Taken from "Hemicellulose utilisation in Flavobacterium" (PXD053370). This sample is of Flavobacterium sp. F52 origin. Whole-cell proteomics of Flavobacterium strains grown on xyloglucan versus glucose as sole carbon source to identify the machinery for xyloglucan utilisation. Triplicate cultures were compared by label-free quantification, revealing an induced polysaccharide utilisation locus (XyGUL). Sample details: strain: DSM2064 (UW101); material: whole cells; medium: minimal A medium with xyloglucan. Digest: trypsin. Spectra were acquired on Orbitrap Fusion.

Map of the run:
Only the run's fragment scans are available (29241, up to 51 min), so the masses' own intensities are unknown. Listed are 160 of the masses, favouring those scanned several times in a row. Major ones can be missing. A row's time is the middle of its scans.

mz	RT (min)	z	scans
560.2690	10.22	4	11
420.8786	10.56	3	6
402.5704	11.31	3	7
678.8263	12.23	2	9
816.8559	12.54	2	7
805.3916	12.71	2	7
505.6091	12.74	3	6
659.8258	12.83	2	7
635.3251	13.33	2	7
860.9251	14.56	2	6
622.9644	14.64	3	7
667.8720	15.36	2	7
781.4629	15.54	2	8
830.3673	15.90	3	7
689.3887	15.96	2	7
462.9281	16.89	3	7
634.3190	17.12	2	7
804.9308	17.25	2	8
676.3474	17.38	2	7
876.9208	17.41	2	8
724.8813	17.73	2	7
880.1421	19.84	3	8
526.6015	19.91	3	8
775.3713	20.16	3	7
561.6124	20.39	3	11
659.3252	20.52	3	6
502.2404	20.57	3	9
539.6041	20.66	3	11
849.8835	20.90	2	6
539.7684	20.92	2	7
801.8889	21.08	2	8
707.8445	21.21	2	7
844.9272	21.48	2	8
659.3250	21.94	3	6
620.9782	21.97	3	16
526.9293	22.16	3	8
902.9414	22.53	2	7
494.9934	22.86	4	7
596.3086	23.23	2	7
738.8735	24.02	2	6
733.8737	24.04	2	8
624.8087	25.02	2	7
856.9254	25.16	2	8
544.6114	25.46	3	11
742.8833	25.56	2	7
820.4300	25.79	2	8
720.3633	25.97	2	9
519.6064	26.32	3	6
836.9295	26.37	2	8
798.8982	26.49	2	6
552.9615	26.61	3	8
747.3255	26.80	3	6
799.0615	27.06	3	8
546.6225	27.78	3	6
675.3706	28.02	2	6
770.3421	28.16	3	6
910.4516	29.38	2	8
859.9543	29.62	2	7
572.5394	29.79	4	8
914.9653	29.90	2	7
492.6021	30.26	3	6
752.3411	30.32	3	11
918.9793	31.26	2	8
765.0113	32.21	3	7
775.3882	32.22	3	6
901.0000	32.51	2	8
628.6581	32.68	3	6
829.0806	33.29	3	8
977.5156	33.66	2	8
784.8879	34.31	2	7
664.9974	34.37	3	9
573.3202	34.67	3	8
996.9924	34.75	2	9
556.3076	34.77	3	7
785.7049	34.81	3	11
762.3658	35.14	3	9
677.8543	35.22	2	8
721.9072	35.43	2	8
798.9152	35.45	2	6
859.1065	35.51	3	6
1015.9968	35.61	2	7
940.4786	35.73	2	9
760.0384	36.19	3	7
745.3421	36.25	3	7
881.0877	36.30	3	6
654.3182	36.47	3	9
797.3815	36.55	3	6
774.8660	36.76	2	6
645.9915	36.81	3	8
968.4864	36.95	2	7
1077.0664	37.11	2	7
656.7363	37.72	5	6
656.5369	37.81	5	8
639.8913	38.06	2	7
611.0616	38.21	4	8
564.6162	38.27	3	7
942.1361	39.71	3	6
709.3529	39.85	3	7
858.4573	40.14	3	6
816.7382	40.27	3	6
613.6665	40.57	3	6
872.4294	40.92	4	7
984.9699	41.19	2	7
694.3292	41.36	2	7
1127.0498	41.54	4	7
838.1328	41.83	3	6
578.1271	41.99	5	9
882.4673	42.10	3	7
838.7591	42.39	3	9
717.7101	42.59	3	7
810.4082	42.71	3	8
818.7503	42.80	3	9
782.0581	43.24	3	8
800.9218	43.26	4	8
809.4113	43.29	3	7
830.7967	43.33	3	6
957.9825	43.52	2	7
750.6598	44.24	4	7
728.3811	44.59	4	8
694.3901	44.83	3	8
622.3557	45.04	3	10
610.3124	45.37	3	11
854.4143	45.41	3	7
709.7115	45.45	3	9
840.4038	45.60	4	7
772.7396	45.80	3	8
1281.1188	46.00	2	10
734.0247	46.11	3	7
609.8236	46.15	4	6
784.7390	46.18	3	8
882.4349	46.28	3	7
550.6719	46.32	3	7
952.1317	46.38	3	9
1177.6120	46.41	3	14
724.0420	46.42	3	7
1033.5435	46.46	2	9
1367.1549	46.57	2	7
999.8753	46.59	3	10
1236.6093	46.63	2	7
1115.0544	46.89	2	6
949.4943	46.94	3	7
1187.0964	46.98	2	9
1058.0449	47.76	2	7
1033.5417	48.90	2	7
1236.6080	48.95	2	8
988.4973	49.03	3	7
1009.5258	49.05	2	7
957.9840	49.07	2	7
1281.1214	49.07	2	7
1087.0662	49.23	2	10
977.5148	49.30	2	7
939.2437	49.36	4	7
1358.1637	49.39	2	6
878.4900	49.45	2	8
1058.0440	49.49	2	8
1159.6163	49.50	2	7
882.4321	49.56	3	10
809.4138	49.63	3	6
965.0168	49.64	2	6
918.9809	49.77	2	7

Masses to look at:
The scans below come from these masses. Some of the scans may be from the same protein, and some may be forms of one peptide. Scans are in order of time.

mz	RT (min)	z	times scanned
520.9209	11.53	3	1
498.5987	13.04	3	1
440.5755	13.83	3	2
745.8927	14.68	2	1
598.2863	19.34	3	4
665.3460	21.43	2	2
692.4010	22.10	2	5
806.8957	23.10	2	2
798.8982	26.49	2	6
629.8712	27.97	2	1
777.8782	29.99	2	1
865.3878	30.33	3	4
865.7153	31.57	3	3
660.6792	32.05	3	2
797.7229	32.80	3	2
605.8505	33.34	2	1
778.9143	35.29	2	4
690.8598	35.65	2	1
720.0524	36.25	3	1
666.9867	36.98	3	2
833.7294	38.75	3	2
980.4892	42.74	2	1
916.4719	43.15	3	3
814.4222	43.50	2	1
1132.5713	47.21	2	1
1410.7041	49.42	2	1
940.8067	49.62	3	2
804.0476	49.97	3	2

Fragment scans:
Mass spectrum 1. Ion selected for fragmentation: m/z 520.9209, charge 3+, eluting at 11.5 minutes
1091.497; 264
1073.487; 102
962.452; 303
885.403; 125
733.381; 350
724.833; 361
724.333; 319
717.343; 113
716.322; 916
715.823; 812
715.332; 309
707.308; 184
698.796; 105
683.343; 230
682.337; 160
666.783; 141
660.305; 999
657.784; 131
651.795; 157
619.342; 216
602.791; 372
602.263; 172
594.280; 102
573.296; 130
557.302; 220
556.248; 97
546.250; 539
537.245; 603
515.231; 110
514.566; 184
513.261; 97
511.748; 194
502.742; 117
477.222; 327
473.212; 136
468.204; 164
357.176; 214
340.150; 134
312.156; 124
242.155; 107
ID: LQDIENDNSKQEK
Chance of being right: 99%
Fragment matches:
* 619.342 = y5
* 733.381 = y6
* 962.452 = y8
* 1091.497 = y9
* 546.250 = y9++
* 602.791 = y10++
* 660.305 = y11++
* 724.333 = y12++
* 357.176 = b3
* 473.212 = y8-NH3++
* 1073.487 = y9-H2O
* 537.245 = y9-H2O++
* 594.280 = y10-NH3++
* 651.795 = y11-NH3++
* 715.332 = y12-H2O++
* 715.823 = y12-NH3++
* 340.150 = b3-NH3
* 716.322 = y12-NH3++ iso1
* 724.833 = y12++ iso1

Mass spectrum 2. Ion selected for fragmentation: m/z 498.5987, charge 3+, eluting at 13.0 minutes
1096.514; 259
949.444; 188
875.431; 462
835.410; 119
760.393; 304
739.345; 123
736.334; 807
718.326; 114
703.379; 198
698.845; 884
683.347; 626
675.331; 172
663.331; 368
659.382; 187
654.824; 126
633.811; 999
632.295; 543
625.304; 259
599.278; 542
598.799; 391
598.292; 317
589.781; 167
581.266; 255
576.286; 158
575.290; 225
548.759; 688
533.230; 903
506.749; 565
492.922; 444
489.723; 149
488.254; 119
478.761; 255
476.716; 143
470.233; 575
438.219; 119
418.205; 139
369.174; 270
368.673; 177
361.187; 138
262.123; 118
ID: KVAVFNVHEHEGK
Chance of being right: 99%
Fragment matches:
* 470.233 = y4
* 599.278 = y5
* 736.334 = y6
* 368.673 = y6++
* 835.410 = y7
* 418.205 = y7++
* 949.444 = y8
* 1096.514 = y9
* 548.759 = y9++
* 598.292 = y10++
* 633.811 = y11++
* 683.347 = y12++
* 659.382 = b6
* 581.266 = y5-H2O
* 718.326 = y6-H2O
* 589.781 = y10-NH3++
* 625.304 = y11-NH3++
* 492.922 = prec-NH3+++
* 361.187 = int. VFN
* 598.799 = y10++ iso1

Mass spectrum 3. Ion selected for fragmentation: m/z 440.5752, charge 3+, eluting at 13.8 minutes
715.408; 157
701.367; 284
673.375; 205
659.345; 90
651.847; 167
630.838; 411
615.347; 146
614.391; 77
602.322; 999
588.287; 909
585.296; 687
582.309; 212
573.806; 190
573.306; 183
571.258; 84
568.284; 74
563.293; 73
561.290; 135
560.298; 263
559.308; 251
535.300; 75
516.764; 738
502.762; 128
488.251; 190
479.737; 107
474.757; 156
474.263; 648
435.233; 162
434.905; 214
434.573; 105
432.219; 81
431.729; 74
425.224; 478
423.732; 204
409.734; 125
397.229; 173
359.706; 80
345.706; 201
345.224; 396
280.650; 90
ID: RREYIQEGLR
Chance of being right: 99%
Fragment matches:
* 345.224 = y3
* 474.263 = y4
* 602.322 = y5
* 715.408 = y6
* 582.309 = y9++
* 359.706 = b5++
* 423.732 = b6++
* 488.251 = b7++
* 516.764 = b8++
* 573.306 = b9++
* 585.296 = y5-NH3
* 573.806 = y9-NH3++
* 425.224 = b3-NH3
* 588.287 = b4-NH3
* 701.367 = b5-NH3
* 479.737 = b7-NH3++
* 434.573 = prec-H2O+++
* 434.905 = prec-NH3+++

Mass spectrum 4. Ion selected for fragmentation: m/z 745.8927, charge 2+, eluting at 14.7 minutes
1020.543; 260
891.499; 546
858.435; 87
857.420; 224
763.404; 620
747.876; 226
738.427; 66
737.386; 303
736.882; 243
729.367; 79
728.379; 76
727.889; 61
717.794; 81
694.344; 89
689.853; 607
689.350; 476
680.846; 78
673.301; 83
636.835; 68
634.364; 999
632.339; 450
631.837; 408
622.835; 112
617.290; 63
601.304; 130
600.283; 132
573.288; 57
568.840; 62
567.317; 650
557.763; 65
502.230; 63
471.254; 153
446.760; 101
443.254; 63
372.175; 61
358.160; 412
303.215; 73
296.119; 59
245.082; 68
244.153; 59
ID: IDELEKEPAYKR
Chance of being right: 99%
Protein: Cell division protein FtsZ (ftsZ, A0A444W1P9, Flavobacterium anhuiense)
Fragment matches:
* 303.215 = y2
* 634.364 = y5
* 763.404 = y6
* 891.499 = y7
* 1020.543 = y8
* 567.317 = y9++
* 631.837 = y10++
* 689.350 = y11++
* 358.160 = b3
* 600.283 = b5
* 728.379 = b6
* 857.420 = b7
* 622.835 = y10-H2O++
* 736.882 = prec-H2O++
* 372.175 = int. ELE
* 632.339 = y10++ iso1
* 689.853 = y11++ iso1
* 737.386 = prec-H2O++ iso1

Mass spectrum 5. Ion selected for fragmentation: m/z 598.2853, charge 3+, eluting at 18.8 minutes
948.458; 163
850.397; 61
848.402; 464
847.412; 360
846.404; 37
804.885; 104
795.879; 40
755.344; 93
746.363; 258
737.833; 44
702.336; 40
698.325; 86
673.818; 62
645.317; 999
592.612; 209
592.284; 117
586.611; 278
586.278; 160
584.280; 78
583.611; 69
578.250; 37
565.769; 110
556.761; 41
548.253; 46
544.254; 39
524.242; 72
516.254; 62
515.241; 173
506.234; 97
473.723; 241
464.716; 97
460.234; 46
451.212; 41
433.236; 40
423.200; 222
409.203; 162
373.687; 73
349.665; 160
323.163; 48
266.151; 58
ID: no peptide assigned

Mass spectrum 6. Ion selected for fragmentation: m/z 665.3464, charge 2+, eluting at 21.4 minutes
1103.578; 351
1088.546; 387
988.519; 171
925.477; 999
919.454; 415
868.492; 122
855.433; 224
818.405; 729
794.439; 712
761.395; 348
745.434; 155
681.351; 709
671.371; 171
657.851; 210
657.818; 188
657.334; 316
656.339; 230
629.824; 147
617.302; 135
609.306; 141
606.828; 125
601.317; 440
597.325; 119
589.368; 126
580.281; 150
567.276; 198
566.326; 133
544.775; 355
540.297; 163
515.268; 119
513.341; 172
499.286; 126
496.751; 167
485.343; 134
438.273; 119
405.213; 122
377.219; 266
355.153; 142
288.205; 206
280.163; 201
ID: AGLYMIDQYKK
Chance of being right: 99%
Fragment matches:
* 438.273 = y3
* 566.326 = y4
* 681.351 = y5
* 794.439 = y6
* 925.477 = y7
* 1088.546 = y8
* 544.775 = y8++
* 601.317 = y9++
* 629.824 = y10++
* 405.213 = b4
* 377.219 = a4
* 656.339 = prec-H2O++

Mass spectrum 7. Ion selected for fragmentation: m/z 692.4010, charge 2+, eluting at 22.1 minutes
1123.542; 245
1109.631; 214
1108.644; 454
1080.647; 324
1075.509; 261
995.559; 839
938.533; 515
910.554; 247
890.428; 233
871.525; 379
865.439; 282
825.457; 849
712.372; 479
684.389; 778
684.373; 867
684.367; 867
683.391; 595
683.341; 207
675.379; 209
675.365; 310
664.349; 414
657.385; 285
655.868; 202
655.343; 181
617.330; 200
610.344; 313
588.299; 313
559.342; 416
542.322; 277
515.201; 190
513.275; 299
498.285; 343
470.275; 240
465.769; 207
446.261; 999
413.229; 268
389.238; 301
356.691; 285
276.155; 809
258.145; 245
ID: VRQEQALLGIEK
Chance of being right: 70%
Next best: VRQEQAIIGIEK (25%)
Protein: Cell division protein FtsZ (ftsZ, A0A444W1P9, Flavobacterium anhuiense)
Fragment matches, taking the likeliest candidate:
* 276.155 = y2
* 389.238 = y3
* 446.261 = y4
* 559.342 = y5
* 871.525 = y8
* 513.275 = b4
* 712.372 = b6
* 356.691 = b6++
* 825.457 = b7
* 413.229 = b7++
* 938.533 = b8
* 995.559 = b9
* 498.285 = b9++
* 1108.644 = b10
* 258.145 = y2-H2O
* 542.322 = y5-NH3
* 610.344 = b11-H2O++
* 684.373 = a6
* 1080.647 = a10
* 683.391 = prec-H2O++

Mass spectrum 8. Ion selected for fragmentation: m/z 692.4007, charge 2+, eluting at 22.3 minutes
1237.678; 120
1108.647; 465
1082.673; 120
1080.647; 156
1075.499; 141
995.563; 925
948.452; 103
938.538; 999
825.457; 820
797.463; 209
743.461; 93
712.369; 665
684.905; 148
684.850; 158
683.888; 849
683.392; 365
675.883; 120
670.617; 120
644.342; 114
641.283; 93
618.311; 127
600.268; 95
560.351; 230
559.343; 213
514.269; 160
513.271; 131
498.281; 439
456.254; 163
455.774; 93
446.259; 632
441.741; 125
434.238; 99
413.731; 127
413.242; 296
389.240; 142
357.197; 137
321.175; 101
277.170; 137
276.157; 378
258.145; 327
ID: VRQEQALLGIEK
Chance of being right: 70%
Next best: VRQEQAIIGIEK (25%)
Protein: Cell division protein FtsZ (ftsZ, A0A444W1P9, Flavobacterium anhuiense)
Fragment matches, taking the likeliest candidate:
* 276.157 = y2
* 389.240 = y3
* 446.259 = y4
* 559.343 = y5
* 743.461 = y7
* 513.271 = b4
* 712.369 = b6
* 825.457 = b7
* 938.538 = b8
* 995.563 = b9
* 498.281 = b9++
* 1108.647 = b10
* 1237.678 = b11
* 258.145 = y2-H2O
* 797.463 = a7
* 1080.647 = a10
* 683.392 = prec-H2O++
* 683.888 = prec-NH3++

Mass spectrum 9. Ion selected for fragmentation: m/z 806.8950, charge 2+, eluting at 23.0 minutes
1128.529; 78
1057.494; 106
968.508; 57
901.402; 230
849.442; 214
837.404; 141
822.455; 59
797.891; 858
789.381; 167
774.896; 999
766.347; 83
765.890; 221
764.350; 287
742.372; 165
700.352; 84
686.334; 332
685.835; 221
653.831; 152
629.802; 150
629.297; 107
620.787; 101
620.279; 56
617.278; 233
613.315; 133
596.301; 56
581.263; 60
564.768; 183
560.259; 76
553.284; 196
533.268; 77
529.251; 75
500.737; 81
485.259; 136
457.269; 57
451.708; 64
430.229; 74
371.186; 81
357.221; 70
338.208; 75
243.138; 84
ID: ELLEAGVHFGHM[+15.9949]TR
Chance of being right: 99%
Protein: Small ribosomal subunit protein uS2 (rpsB, A0A1G5AM34, Flavobacterium anhuiense)
Fragment matches:
* 560.259 = y4
* 617.278 = y5
* 764.350 = y6
* 901.402 = y7
* 500.737 = y8++
* 1057.494 = y9
* 529.251 = y9++
* 1128.529 = y10
* 564.768 = y10++
* 629.297 = y11++
* 685.835 = y12++
* 742.372 = y13++
* 485.259 = b4
* 613.315 = b6
* 849.442 = b8
* 553.284 = y5-CH4SO
* 700.352 = y6-CH4SO
* 837.404 = y7-CH4SO
* 620.279 = y11-H2O++
* 653.831 = y12-CH4SO++
* 338.208 = b3-H2O
* 774.896 = prec-CH4SO++
* 797.891 = prec-H2O++
* 629.802 = y11++ iso1
* 686.334 = y12++ iso1

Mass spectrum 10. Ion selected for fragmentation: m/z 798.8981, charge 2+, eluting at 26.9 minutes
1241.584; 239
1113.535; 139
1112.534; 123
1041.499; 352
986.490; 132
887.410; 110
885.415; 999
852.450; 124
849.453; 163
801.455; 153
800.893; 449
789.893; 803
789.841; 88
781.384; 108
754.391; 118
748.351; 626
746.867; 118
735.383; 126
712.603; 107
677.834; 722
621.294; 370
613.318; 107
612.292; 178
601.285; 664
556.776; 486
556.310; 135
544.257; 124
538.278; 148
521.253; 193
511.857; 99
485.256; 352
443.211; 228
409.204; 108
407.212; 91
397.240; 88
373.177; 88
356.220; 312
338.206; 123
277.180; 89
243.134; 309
Relative to scan 9, this peptide measures about 15.99 Da lighter. Recurring here: that scan's b4, b6 and b8. Moved by the same mass: that scan's y4 to 544.257, y5 to 601.285, y6 to 748.351, y7 to 885.415, y9 to 1041.499.
ID: ELLEAGVHFGHMTR
Chance of being right: 99%
Protein: Small ribosomal subunit protein uS2 (rpsB, A0A1G5AM34, Flavobacterium anhuiense)
Fragment matches:
* 407.212 = y3
* 544.257 = y4
* 601.285 = y5
* 748.351 = y6
* 885.415 = y7
* 443.211 = y7++
* 1041.499 = y9
* 521.253 = y9++
* 1112.534 = y10
* 556.776 = y10++
* 1241.584 = y11
* 621.294 = y11++
* 677.834 = y12++
* 243.134 = b2
* 356.220 = b3
* 485.256 = b4
* 613.318 = b6
* 849.453 = b8
* 612.292 = y11-H2O++
* 338.206 = b3-H2O
* 538.278 = b5-H2O
* 789.893 = prec-H2O++
* 1113.535 = y10 iso1

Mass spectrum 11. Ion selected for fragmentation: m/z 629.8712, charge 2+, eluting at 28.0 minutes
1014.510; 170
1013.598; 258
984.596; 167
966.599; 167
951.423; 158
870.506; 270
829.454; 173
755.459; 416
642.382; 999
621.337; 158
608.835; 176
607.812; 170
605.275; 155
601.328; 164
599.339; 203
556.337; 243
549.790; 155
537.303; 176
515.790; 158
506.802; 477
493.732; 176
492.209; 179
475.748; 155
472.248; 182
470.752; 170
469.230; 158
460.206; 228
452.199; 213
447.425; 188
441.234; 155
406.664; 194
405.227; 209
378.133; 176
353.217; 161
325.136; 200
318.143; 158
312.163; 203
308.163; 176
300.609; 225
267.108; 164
ID: FVEKLPGVLEK
Chance of being right: 99%
Fragment matches:
* 642.382 = y6
* 755.459 = y7
* 506.802 = y9++
* 556.337 = y10++
* 870.506 = b8

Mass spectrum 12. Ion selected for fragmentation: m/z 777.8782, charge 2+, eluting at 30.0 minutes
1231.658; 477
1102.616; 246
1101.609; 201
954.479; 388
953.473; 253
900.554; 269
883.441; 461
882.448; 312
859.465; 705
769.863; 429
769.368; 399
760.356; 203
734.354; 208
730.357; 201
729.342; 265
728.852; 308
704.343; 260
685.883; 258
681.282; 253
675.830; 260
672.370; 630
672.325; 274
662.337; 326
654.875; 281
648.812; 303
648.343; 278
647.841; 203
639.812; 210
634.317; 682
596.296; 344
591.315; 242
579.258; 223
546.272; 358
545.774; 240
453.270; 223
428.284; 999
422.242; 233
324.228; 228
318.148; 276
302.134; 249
ID: none found

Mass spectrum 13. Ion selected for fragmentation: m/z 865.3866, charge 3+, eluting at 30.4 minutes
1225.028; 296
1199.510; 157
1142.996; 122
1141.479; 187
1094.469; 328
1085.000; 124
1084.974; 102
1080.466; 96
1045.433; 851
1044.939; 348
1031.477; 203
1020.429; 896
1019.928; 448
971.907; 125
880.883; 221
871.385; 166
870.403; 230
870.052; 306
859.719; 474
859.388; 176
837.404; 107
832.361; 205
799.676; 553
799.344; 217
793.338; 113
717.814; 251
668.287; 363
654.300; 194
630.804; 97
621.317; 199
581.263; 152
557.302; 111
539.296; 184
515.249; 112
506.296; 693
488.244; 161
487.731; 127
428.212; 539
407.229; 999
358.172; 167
ID: VVNDKPDFEC[+57.0215]MVEGHTDDVPYK
Chance of being right: 99%
Fragment matches:
* 407.229 = y3
* 506.296 = y4
* 621.317 = y5
* 837.404 = y7
* 487.731 = y8++
* 1031.477 = y9
* 1019.928 = y17++
* 1141.479 = y19++
* 799.344 = y20+++
* 832.361 = y21+++
* 428.212 = b4
* 668.287 = b11++
* 717.814 = b12++
* 1044.939 = b18++
* 1094.469 = b19++
* 1142.996 = b20++
* 859.388 = prec-H2O+++
* 859.719 = prec-NH3+++
* 358.172 = int. NDK
* 799.676 = y20+++ iso1
* 1020.429 = y17++ iso1
* 1045.433 = b18++ iso1

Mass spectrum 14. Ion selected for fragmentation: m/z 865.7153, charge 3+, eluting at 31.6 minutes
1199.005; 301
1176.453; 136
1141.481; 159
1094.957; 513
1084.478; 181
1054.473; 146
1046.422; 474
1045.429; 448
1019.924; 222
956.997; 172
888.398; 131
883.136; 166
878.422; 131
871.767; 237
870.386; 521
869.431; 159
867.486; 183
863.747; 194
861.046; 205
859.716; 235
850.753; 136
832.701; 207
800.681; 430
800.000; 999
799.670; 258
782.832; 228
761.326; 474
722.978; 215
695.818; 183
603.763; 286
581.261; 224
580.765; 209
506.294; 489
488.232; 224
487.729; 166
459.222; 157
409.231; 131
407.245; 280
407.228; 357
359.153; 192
Against scan 13, this peptide measures about 0.99 Da heavier. The peaks in common include that scan's y3, y4, y8++, y17++ and y19++. Moved by the same mass, divided by the ion's charge: that scan's b18++ to 1045.429, b19++ to 1094.957, y20+++ to 799.670.
ID: VVN[+0.9840]DKPDFEC[+57.0215]MVEGHTDDVPYK
Chance of being right: 85%
Fragment matches:
* 407.228 = y3
* 506.294 = y4
* 487.729 = y8++
* 580.765 = y10++
* 695.818 = y12++
* 1019.924 = y17++
* 1141.481 = y19++
* 761.326 = y19+++
* 1199.005 = y20++
* 799.670 = y20+++
* 782.832 = b13++
* 1045.429 = b18++
* 1094.957 = b19++
* 859.716 = prec-H2O+++
* 359.153 = int. N[+0.9840]DK

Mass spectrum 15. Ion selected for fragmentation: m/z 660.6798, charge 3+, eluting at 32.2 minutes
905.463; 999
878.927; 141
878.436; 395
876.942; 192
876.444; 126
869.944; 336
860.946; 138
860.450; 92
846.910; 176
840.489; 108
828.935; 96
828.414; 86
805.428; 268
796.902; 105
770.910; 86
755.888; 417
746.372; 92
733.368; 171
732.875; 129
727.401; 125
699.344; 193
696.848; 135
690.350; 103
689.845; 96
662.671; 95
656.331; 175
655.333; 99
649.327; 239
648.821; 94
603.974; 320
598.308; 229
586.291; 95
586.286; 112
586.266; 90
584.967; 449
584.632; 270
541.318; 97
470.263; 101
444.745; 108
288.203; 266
ID: GIAEVITHHYTQNIDLR
Chance of being right: 99%
Protein: Cell division protein FtsZ (ftsZ, A0A444W1P9, Flavobacterium anhuiense)
Fragment matches:
* 288.203 = y2
* 648.821 = y10++
* 699.344 = y11++
* 755.888 = y12++
* 805.428 = y13++
* 869.944 = y14++
* 905.463 = y15++
* 603.974 = y15+++
* 470.263 = b5
* 732.875 = b13++
* 846.910 = b15++
* 690.350 = y11-H2O++
* 796.902 = y13-NH3++
* 860.946 = y14-H2O++

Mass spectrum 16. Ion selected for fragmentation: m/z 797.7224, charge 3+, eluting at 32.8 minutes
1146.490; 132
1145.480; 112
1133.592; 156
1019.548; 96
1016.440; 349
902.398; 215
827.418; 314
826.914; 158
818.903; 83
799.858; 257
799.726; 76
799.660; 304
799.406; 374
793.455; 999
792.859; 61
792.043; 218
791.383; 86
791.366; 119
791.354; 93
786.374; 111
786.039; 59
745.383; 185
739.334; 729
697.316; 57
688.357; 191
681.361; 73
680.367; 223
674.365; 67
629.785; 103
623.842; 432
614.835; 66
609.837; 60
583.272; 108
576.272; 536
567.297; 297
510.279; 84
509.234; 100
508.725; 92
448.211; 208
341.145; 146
ID: TVIHTQLPENLENYYQESGR
Chance of being right: 99%
Protein: ATP-dependent DNA helicase RecQ (NU08_3208, A0A444VW76, Flavobacterium anhuiense)
Fragment matches:
* 448.211 = y4
* 576.272 = y5
* 739.334 = y6
* 902.398 = y7
* 1016.440 = y8
* 508.725 = y8++
* 1145.480 = y9
* 629.785 = y10++
* 799.858 = y13++
* 680.367 = b6
* 793.455 = b7
* 1019.548 = b9
* 510.279 = b9++
* 1133.592 = b10
* 567.297 = b10++
* 623.842 = b11++
* 688.357 = b12++
* 745.383 = b13++
* 826.914 = b14++
* 614.835 = b11-H2O++
* 792.043 = prec-NH3+++
* 341.145 = int. PEN
* 583.272 = int. PENLE
* 697.316 = int. PENLEN
* 827.418 = b14++ iso1
* 1146.490 = y9 iso1

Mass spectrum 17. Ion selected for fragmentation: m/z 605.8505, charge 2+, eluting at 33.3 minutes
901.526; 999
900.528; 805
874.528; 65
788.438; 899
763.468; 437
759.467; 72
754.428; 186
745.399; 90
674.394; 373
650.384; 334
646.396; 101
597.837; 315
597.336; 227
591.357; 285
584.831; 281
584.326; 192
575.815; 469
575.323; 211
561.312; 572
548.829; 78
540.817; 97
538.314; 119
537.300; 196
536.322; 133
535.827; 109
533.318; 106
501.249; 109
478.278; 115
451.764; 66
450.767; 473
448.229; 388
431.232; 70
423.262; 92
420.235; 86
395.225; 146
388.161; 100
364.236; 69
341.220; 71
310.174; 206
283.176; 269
ID: [+26.0157]-NGIHIINLYK
Chance of being right: 70%
Protein: Small ribosomal subunit protein uS2 (rpsB, A0A1G5AM34, Flavobacterium anhuiense), if the peptide is right
Fragment matches:
* 310.174 = y2
* 423.262 = y3
* 537.300 = y4
* 650.384 = y5
* 763.468 = y6
* 900.528 = y7
* 450.767 = y7++
* 448.229 = b4
* 561.312 = b5
* 674.394 = b6
* 788.438 = b7
* 901.526 = b8
* 283.176 = a3
* 420.235 = a4
* 533.318 = a5
* 597.336 = prec-NH3++
* 341.220 = int. IIN
* 364.236 = int. IHI
* 478.278 = int. HIIN
* 597.837 = prec-NH3++ iso1

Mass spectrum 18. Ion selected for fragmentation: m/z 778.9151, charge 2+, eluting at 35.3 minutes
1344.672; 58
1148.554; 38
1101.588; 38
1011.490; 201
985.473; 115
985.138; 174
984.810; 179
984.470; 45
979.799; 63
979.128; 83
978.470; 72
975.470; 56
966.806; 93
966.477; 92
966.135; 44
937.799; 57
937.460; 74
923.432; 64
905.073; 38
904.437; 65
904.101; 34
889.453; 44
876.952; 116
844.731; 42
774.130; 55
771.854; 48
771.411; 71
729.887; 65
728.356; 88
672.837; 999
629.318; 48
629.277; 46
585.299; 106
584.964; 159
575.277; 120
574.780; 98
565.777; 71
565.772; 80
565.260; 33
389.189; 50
ID: VIPVHPWEAAYFK
Chance of being right: 90%
Fragment matches:
* 728.356 = y6
* 1011.490 = y8
* 1148.554 = y9
* 574.780 = y9++
* 1344.672 = y11
* 672.837 = y11++
* 565.777 = y9-H2O++
* 575.277 = y9++ iso1

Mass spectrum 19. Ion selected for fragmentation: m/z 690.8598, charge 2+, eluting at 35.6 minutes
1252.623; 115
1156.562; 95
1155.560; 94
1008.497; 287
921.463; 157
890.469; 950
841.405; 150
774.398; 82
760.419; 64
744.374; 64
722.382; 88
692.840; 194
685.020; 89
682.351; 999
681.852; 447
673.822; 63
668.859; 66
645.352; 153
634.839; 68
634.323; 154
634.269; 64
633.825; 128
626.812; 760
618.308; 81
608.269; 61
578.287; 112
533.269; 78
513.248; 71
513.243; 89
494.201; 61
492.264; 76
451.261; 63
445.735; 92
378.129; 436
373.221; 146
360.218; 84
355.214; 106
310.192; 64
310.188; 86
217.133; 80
ID: KPFSFEELVER
Chance of being right: 99%
Protein: Transcriptional activator protein CzcR (czcR, A0AAC9D357, Flavobacterium anhuiense)
Fragment matches:
* 645.352 = y5
* 774.398 = y6
* 921.463 = y7
* 1008.497 = y8
* 1155.560 = y9
* 578.287 = y9++
* 1252.623 = y10
* 626.812 = y10++
* 373.221 = b3
* 618.308 = y10-NH3++
* 355.214 = b3-H2O
* 681.852 = prec-H2O++
* 682.351 = prec-NH3++
* 608.269 = int. PFSFE
* 1156.562 = y9 iso1

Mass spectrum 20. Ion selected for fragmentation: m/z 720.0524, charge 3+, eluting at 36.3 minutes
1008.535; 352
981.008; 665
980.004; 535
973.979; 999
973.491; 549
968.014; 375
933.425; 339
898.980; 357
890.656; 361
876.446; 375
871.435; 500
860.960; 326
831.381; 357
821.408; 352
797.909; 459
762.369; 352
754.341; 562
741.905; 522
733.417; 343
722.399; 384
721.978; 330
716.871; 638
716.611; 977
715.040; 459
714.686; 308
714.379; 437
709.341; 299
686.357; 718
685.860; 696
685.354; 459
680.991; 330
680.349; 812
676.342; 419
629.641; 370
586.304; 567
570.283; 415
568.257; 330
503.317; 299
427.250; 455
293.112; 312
ID: AKYELALPTYFETQKLDK
Chance of being right: 90%
Fragment matches:
* 503.317 = y4
* 1008.535 = y8
* 586.304 = y9++
* 685.354 = y11++
* 741.905 = y12++
* 980.004 = y16++
* 676.342 = y11-H2O++
* 714.379 = prec-NH3+++
* 685.860 = y11++ iso1
* 686.357 = y11++ iso2

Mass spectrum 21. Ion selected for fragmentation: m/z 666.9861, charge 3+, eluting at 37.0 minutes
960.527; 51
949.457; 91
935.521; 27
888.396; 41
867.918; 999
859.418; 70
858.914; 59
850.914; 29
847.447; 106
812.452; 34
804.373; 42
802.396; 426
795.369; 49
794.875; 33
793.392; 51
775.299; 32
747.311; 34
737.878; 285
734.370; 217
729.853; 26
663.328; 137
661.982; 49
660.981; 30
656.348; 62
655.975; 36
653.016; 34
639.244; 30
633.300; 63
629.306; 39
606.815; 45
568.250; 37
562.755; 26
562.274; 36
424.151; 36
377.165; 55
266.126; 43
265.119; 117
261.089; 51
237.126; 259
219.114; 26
ID: TYMEYVDHLIATGKDDK
Chance of being right: 99%
Fragment matches:
* 377.165 = y3
* 562.274 = y5
* 663.328 = y6
* 734.370 = y7
* 847.447 = y8
* 960.527 = y9
* 606.815 = y11++
* 656.348 = y12++
* 737.878 = y13++
* 802.396 = y14++
* 867.918 = y15++
* 949.457 = y16++
* 265.119 = b2
* 633.300 = b10++
* 793.392 = y14-H2O++
* 858.914 = y15-H2O++
* 859.418 = y15-NH3++
* 237.126 = a2
* 660.981 = prec-H2O+++
* 261.089 = int. ME
* 424.151 = int. YME

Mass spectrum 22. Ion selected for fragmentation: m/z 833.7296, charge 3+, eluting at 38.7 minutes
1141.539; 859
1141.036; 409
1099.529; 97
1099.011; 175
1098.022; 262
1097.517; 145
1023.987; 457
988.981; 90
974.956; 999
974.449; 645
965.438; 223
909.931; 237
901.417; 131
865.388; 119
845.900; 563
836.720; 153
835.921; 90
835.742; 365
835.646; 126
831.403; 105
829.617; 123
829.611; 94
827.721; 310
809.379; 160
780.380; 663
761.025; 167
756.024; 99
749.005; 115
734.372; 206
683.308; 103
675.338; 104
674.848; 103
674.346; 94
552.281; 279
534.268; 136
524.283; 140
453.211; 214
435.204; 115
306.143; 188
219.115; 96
ID: FASFVEQMPDEKLNEPFVDEK
Chance of being right: 90%
Fragment matches:
* 734.372 = y6
* 674.346 = y11++
* 780.380 = y13++
* 845.900 = y14++
* 909.931 = y15++
* 974.449 = y16++
* 1023.987 = y17++
* 1097.517 = y18++
* 1141.036 = y19++
* 761.025 = y19+++
* 219.115 = b2
* 306.143 = b3
* 453.211 = b4
* 552.281 = b5
* 809.379 = b7
* 901.417 = y15-NH3++
* 965.438 = y16-H2O++
* 435.204 = b4-H2O
* 534.268 = b5-H2O
* 524.283 = a5
* 827.721 = prec-H2O+++
* 674.848 = y11++ iso1
* 974.956 = y16++ iso1
* 1098.022 = y18++ iso1
* 1141.539 = y19++ iso1

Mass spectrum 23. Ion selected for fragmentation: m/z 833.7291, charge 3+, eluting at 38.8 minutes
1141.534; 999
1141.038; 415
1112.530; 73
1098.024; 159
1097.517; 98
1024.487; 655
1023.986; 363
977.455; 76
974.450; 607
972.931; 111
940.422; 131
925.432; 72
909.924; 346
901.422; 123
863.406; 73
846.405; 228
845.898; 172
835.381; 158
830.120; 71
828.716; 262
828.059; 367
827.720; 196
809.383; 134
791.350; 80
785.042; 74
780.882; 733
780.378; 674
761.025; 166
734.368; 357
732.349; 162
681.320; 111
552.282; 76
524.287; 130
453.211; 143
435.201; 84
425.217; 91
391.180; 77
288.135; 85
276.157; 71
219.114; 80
The same precursor as scan 22 and at about the same time. The peaks in common include scan 22's y13++, y14++, y15++, y16++, y17++, y18++, y19++ and y19+++.
ID: FASFVEQMPDEKLNEPFVDEK
Chance of being right: 99%
Fragment matches:
* 276.157 = y2
* 391.180 = y3
* 734.368 = y6
* 863.406 = y7
* 977.455 = y8
* 780.378 = y13++
* 845.898 = y14++
* 909.924 = y15++
* 974.450 = y16++
* 1023.986 = y17++
* 1097.517 = y18++
* 1141.038 = y19++
* 761.025 = y19+++
* 219.114 = b2
* 453.211 = b4
* 552.282 = b5
* 681.320 = b6
* 809.383 = b7
* 940.422 = b8
* 901.422 = y15-NH3++
* 288.135 = b3-H2O
* 435.201 = b4-H2O
* 425.217 = a4
* 524.287 = a5
* 827.720 = prec-H2O+++
* 828.059 = prec-NH3+++
* 780.882 = y13++ iso1
* 846.405 = y14++ iso1
* 1024.487 = y17++ iso1
* 1098.024 = y18++ iso1
* 1141.534 = y19++ iso1

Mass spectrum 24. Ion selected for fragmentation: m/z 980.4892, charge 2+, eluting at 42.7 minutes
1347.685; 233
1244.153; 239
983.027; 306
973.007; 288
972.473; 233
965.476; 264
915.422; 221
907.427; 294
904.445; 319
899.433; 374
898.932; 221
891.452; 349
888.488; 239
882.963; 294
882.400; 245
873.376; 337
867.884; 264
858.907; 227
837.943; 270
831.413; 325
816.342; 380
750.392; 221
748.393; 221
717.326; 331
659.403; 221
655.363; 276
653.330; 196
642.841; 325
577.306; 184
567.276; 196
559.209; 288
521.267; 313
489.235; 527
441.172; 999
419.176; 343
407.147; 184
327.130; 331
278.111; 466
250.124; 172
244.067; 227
ID: YNYYINNLDEVDALLK
Chance of being right: 60%
Fragment matches:
* 278.111 = b2
* 441.172 = b3
* 717.326 = b5

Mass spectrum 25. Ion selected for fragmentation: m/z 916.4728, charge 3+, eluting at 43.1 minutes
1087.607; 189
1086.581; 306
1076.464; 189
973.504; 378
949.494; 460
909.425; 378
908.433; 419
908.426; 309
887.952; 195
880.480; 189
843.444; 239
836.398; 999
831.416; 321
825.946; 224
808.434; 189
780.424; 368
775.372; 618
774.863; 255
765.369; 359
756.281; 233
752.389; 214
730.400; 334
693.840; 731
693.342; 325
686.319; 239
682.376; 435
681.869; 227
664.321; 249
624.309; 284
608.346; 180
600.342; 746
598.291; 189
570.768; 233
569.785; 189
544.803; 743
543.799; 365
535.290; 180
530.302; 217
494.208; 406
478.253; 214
ID: VSARPDFSLLIYPVISMENETTHK
Chance of being right: 90%
Fragment matches:
* 1076.464 = y9
* 693.342 = y12++
* 774.863 = y13++
* 831.416 = y14++
* 887.952 = y15++
* 973.504 = b9
* 1086.581 = b10
* 543.799 = b10++
* 600.342 = b11++
* 681.869 = b12++
* 730.400 = b13++
* 598.291 = y5-NH3
* 478.253 = b9-H2O++
* 535.290 = b10-NH3++

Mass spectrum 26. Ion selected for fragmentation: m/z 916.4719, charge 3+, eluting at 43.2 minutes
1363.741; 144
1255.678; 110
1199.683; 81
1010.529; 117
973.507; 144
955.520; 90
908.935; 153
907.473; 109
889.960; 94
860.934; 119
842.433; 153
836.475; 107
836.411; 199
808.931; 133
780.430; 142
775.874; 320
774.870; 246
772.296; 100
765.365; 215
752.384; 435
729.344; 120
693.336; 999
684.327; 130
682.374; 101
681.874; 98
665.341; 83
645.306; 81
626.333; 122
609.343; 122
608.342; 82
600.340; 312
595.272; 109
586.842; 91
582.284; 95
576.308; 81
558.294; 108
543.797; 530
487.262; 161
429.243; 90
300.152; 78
Same precursor as scan 25 and at about the same time. Recurring here: that scan's b9, b10++, b11++, b12++, y12++ and y13++.
ID: VSARPDFSLLIYPVISMENETTHK
Chance of being right: 90%
Fragment matches:
* 729.344 = y6
* 595.272 = y10++
* 693.336 = y12++
* 774.870 = y13++
* 626.333 = b6
* 973.507 = b9
* 487.262 = b9++
* 543.797 = b10++
* 1199.683 = b11
* 600.340 = b11++
* 681.874 = b12++
* 836.475 = b15++
* 684.327 = y12-H2O++
* 682.374 = b12++ iso1

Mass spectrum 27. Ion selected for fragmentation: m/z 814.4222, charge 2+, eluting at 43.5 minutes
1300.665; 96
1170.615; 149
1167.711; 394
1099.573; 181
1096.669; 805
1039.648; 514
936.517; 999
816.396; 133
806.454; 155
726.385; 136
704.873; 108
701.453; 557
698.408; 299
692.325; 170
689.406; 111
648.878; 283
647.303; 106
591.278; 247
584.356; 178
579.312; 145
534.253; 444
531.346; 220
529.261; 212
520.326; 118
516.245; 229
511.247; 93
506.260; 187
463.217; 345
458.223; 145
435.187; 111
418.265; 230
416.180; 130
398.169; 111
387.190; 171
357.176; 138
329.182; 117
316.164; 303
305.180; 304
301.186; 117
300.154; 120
ID: GSAIEAYPLFGFDLK
Chance of being right: 90%
Fragment matches:
* 579.312 = y5
* 726.385 = y6
* 936.517 = y8
* 1099.573 = y9
* 1170.615 = y10
* 329.182 = b4
* 458.223 = b5
* 529.261 = b6
* 692.325 = b7
* 511.247 = b6-H2O
* 301.186 = a4

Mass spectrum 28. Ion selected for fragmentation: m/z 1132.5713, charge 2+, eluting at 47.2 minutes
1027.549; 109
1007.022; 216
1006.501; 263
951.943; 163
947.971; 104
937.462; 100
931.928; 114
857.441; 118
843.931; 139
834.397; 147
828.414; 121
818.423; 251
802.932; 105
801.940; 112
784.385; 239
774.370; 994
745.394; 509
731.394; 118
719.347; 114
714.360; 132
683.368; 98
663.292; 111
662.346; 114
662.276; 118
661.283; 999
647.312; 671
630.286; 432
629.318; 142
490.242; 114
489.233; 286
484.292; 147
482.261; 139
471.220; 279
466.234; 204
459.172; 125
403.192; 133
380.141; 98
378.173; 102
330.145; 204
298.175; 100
ID: NTGGVAFPITSQYTFTLNVSF
Chance of being right: 60%
Fragment matches:
* 466.234 = y4
* 330.145 = b4
* 647.312 = b7
* 857.441 = b9
* 662.346 = y6-H2O
* 630.286 = b7-NH3

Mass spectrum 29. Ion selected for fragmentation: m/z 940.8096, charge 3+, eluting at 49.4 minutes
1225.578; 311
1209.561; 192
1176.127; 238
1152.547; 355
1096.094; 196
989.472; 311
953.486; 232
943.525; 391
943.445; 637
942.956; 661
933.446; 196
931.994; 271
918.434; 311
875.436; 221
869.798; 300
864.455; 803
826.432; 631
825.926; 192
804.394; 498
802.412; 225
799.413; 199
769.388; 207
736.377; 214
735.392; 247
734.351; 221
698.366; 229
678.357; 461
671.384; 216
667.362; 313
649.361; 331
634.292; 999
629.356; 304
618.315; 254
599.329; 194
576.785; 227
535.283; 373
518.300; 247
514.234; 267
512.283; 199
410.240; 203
ID: AWGQALATAGSIGLGVSAGYNAAVGSEWR
Chance of being right: 90%
Fragment matches:
* 634.292 = y5
* 804.394 = y7
* 875.436 = y8
* 989.472 = y9
* 1152.547 = y10
* 576.785 = y10++
* 1209.561 = y11
* 514.234 = b5
* 698.366 = b7
* 799.413 = b8

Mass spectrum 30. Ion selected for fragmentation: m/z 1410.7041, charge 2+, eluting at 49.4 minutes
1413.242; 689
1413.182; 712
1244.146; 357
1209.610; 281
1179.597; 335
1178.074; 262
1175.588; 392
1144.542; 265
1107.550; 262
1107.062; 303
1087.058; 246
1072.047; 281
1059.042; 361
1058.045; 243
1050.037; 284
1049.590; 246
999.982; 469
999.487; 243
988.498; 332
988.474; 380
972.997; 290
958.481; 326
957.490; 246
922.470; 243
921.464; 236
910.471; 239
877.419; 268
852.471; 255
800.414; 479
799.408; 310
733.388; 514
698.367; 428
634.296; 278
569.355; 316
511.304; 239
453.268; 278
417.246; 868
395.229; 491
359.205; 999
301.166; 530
Same neutral mass as scan 29, in a different charge state and at about the same time. Recurring here: scan 29's b7, b8 and y5.
ID: AWGQALATAGSIGLGVSAGYNAAVGSEWR
Chance of being right: 60%
Fragment matches:
* 634.296 = y5
* 698.367 = b7
* 799.408 = b8

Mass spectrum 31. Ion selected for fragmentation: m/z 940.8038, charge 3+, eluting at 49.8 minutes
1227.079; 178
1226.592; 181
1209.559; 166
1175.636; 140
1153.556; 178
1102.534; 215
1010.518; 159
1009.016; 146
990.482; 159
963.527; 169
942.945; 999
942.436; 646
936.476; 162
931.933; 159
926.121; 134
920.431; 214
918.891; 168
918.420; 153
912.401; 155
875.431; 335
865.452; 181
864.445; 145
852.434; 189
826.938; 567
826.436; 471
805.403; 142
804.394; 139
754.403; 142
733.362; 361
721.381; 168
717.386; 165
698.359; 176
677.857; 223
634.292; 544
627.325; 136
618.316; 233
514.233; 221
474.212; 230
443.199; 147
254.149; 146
The same precursor as scan 29 and at about the same time. The peaks in common include scan 29's b5, b7, y5, y7, y8 and y11.
ID: AWGQALATAGSIGLGVSAGYNAAVGSEWR
Chance of being right: 90%
Fragment matches:
* 634.292 = y5
* 733.362 = y6
* 804.394 = y7
* 875.431 = y8
* 1209.559 = y11
* 443.199 = b4
* 514.233 = b5
* 627.325 = b6
* 698.359 = b7
* 852.434 = b9-H2O
* 805.403 = y7 iso1

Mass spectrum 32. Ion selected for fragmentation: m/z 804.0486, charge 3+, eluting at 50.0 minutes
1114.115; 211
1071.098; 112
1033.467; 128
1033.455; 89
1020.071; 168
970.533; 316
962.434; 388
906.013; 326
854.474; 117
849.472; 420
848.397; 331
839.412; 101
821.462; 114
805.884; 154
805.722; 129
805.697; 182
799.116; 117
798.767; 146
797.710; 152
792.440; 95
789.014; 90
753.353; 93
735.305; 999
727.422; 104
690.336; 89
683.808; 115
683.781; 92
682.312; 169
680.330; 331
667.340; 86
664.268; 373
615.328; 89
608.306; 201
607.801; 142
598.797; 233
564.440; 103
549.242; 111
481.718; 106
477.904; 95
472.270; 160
ID: VPIPGYVGASGDTYANLADMENR
Chance of being right: 90%
Fragment matches:
* 549.242 = y4
* 664.268 = y5
* 735.305 = y6
* 848.397 = y7
* 962.434 = y8
* 481.718 = y8++
* 1033.467 = y9
* 854.474 = b9

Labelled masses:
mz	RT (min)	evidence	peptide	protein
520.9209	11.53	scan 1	LQDIENDNSKQEK	-
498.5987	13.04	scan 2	KVAVFNVHEHEGK	-
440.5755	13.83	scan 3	RREYIQEGLR	-
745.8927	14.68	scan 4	IDELEKEPAYKR	ftsZ
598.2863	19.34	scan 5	unknown	-
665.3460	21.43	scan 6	AGLYMIDQYKK	-
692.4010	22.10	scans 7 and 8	VRQEQALLGIEK (I or L uncertain)	ftsZ
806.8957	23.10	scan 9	ELLEAGVHFGHM[+15.9949]TR	rpsB
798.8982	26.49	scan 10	ELLEAGVHFGHMTR	rpsB
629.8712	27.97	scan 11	FVEKLPGVLEK	-
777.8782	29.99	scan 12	unknown	-
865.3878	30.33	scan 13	VVNDKPDFEC[+57.0215]MVEGHTDDVPYK	-
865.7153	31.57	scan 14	VVN[+0.9840]DKPDFEC[+57.0215]MVEGHTDDVPYK	-
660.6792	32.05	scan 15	GIAEVITHHYTQNIDLR	ftsZ
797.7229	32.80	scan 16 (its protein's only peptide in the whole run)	TVIHTQLPENLENYYQESGR	ATP-dependent DNA helicase RecQ (A0A444VW76) (rests on one peptide)
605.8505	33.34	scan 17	[+26.0157]-NGIHIINLYK (uncertain)	rpsB, if the peptide is right
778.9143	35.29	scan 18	VIPVHPWEAAYFK	-
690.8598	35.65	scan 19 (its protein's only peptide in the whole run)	KPFSFEELVER	czcR (rests on one peptide)
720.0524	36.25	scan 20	AKYELALPTYFETQKLDK	-
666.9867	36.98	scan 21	TYMEYVDHLIATGKDDK	-
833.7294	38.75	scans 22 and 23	FASFVEQMPDEKLNEPFVDEK	-
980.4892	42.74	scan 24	YNYYINNLDEVDALLK (uncertain)	-
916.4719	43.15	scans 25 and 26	VSARPDFSLLIYPVISMENETTHK	-
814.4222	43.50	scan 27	GSAIEAYPLFGFDLK	-
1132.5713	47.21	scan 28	NTGGVAFPITSQYTFTLNVSF (uncertain)	-
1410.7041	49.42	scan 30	AWGQALATAGSIGLGVSAGYNAAVGSEWR (uncertain)	-
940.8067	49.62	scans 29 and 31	AWGQALATAGSIGLGVSAGYNAAVGSEWR	-
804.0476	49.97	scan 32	VPIPGYVGASGDTYANLADMENR	-

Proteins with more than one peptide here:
- Scans 4, 7, 8 and 15: 3 peptides of Cell division protein FtsZ (ftsZ, A0A444W1P9, Flavobacterium anhuiense). These scans cover residues 151-162, 204-220 and 606-617 of its 658 residues.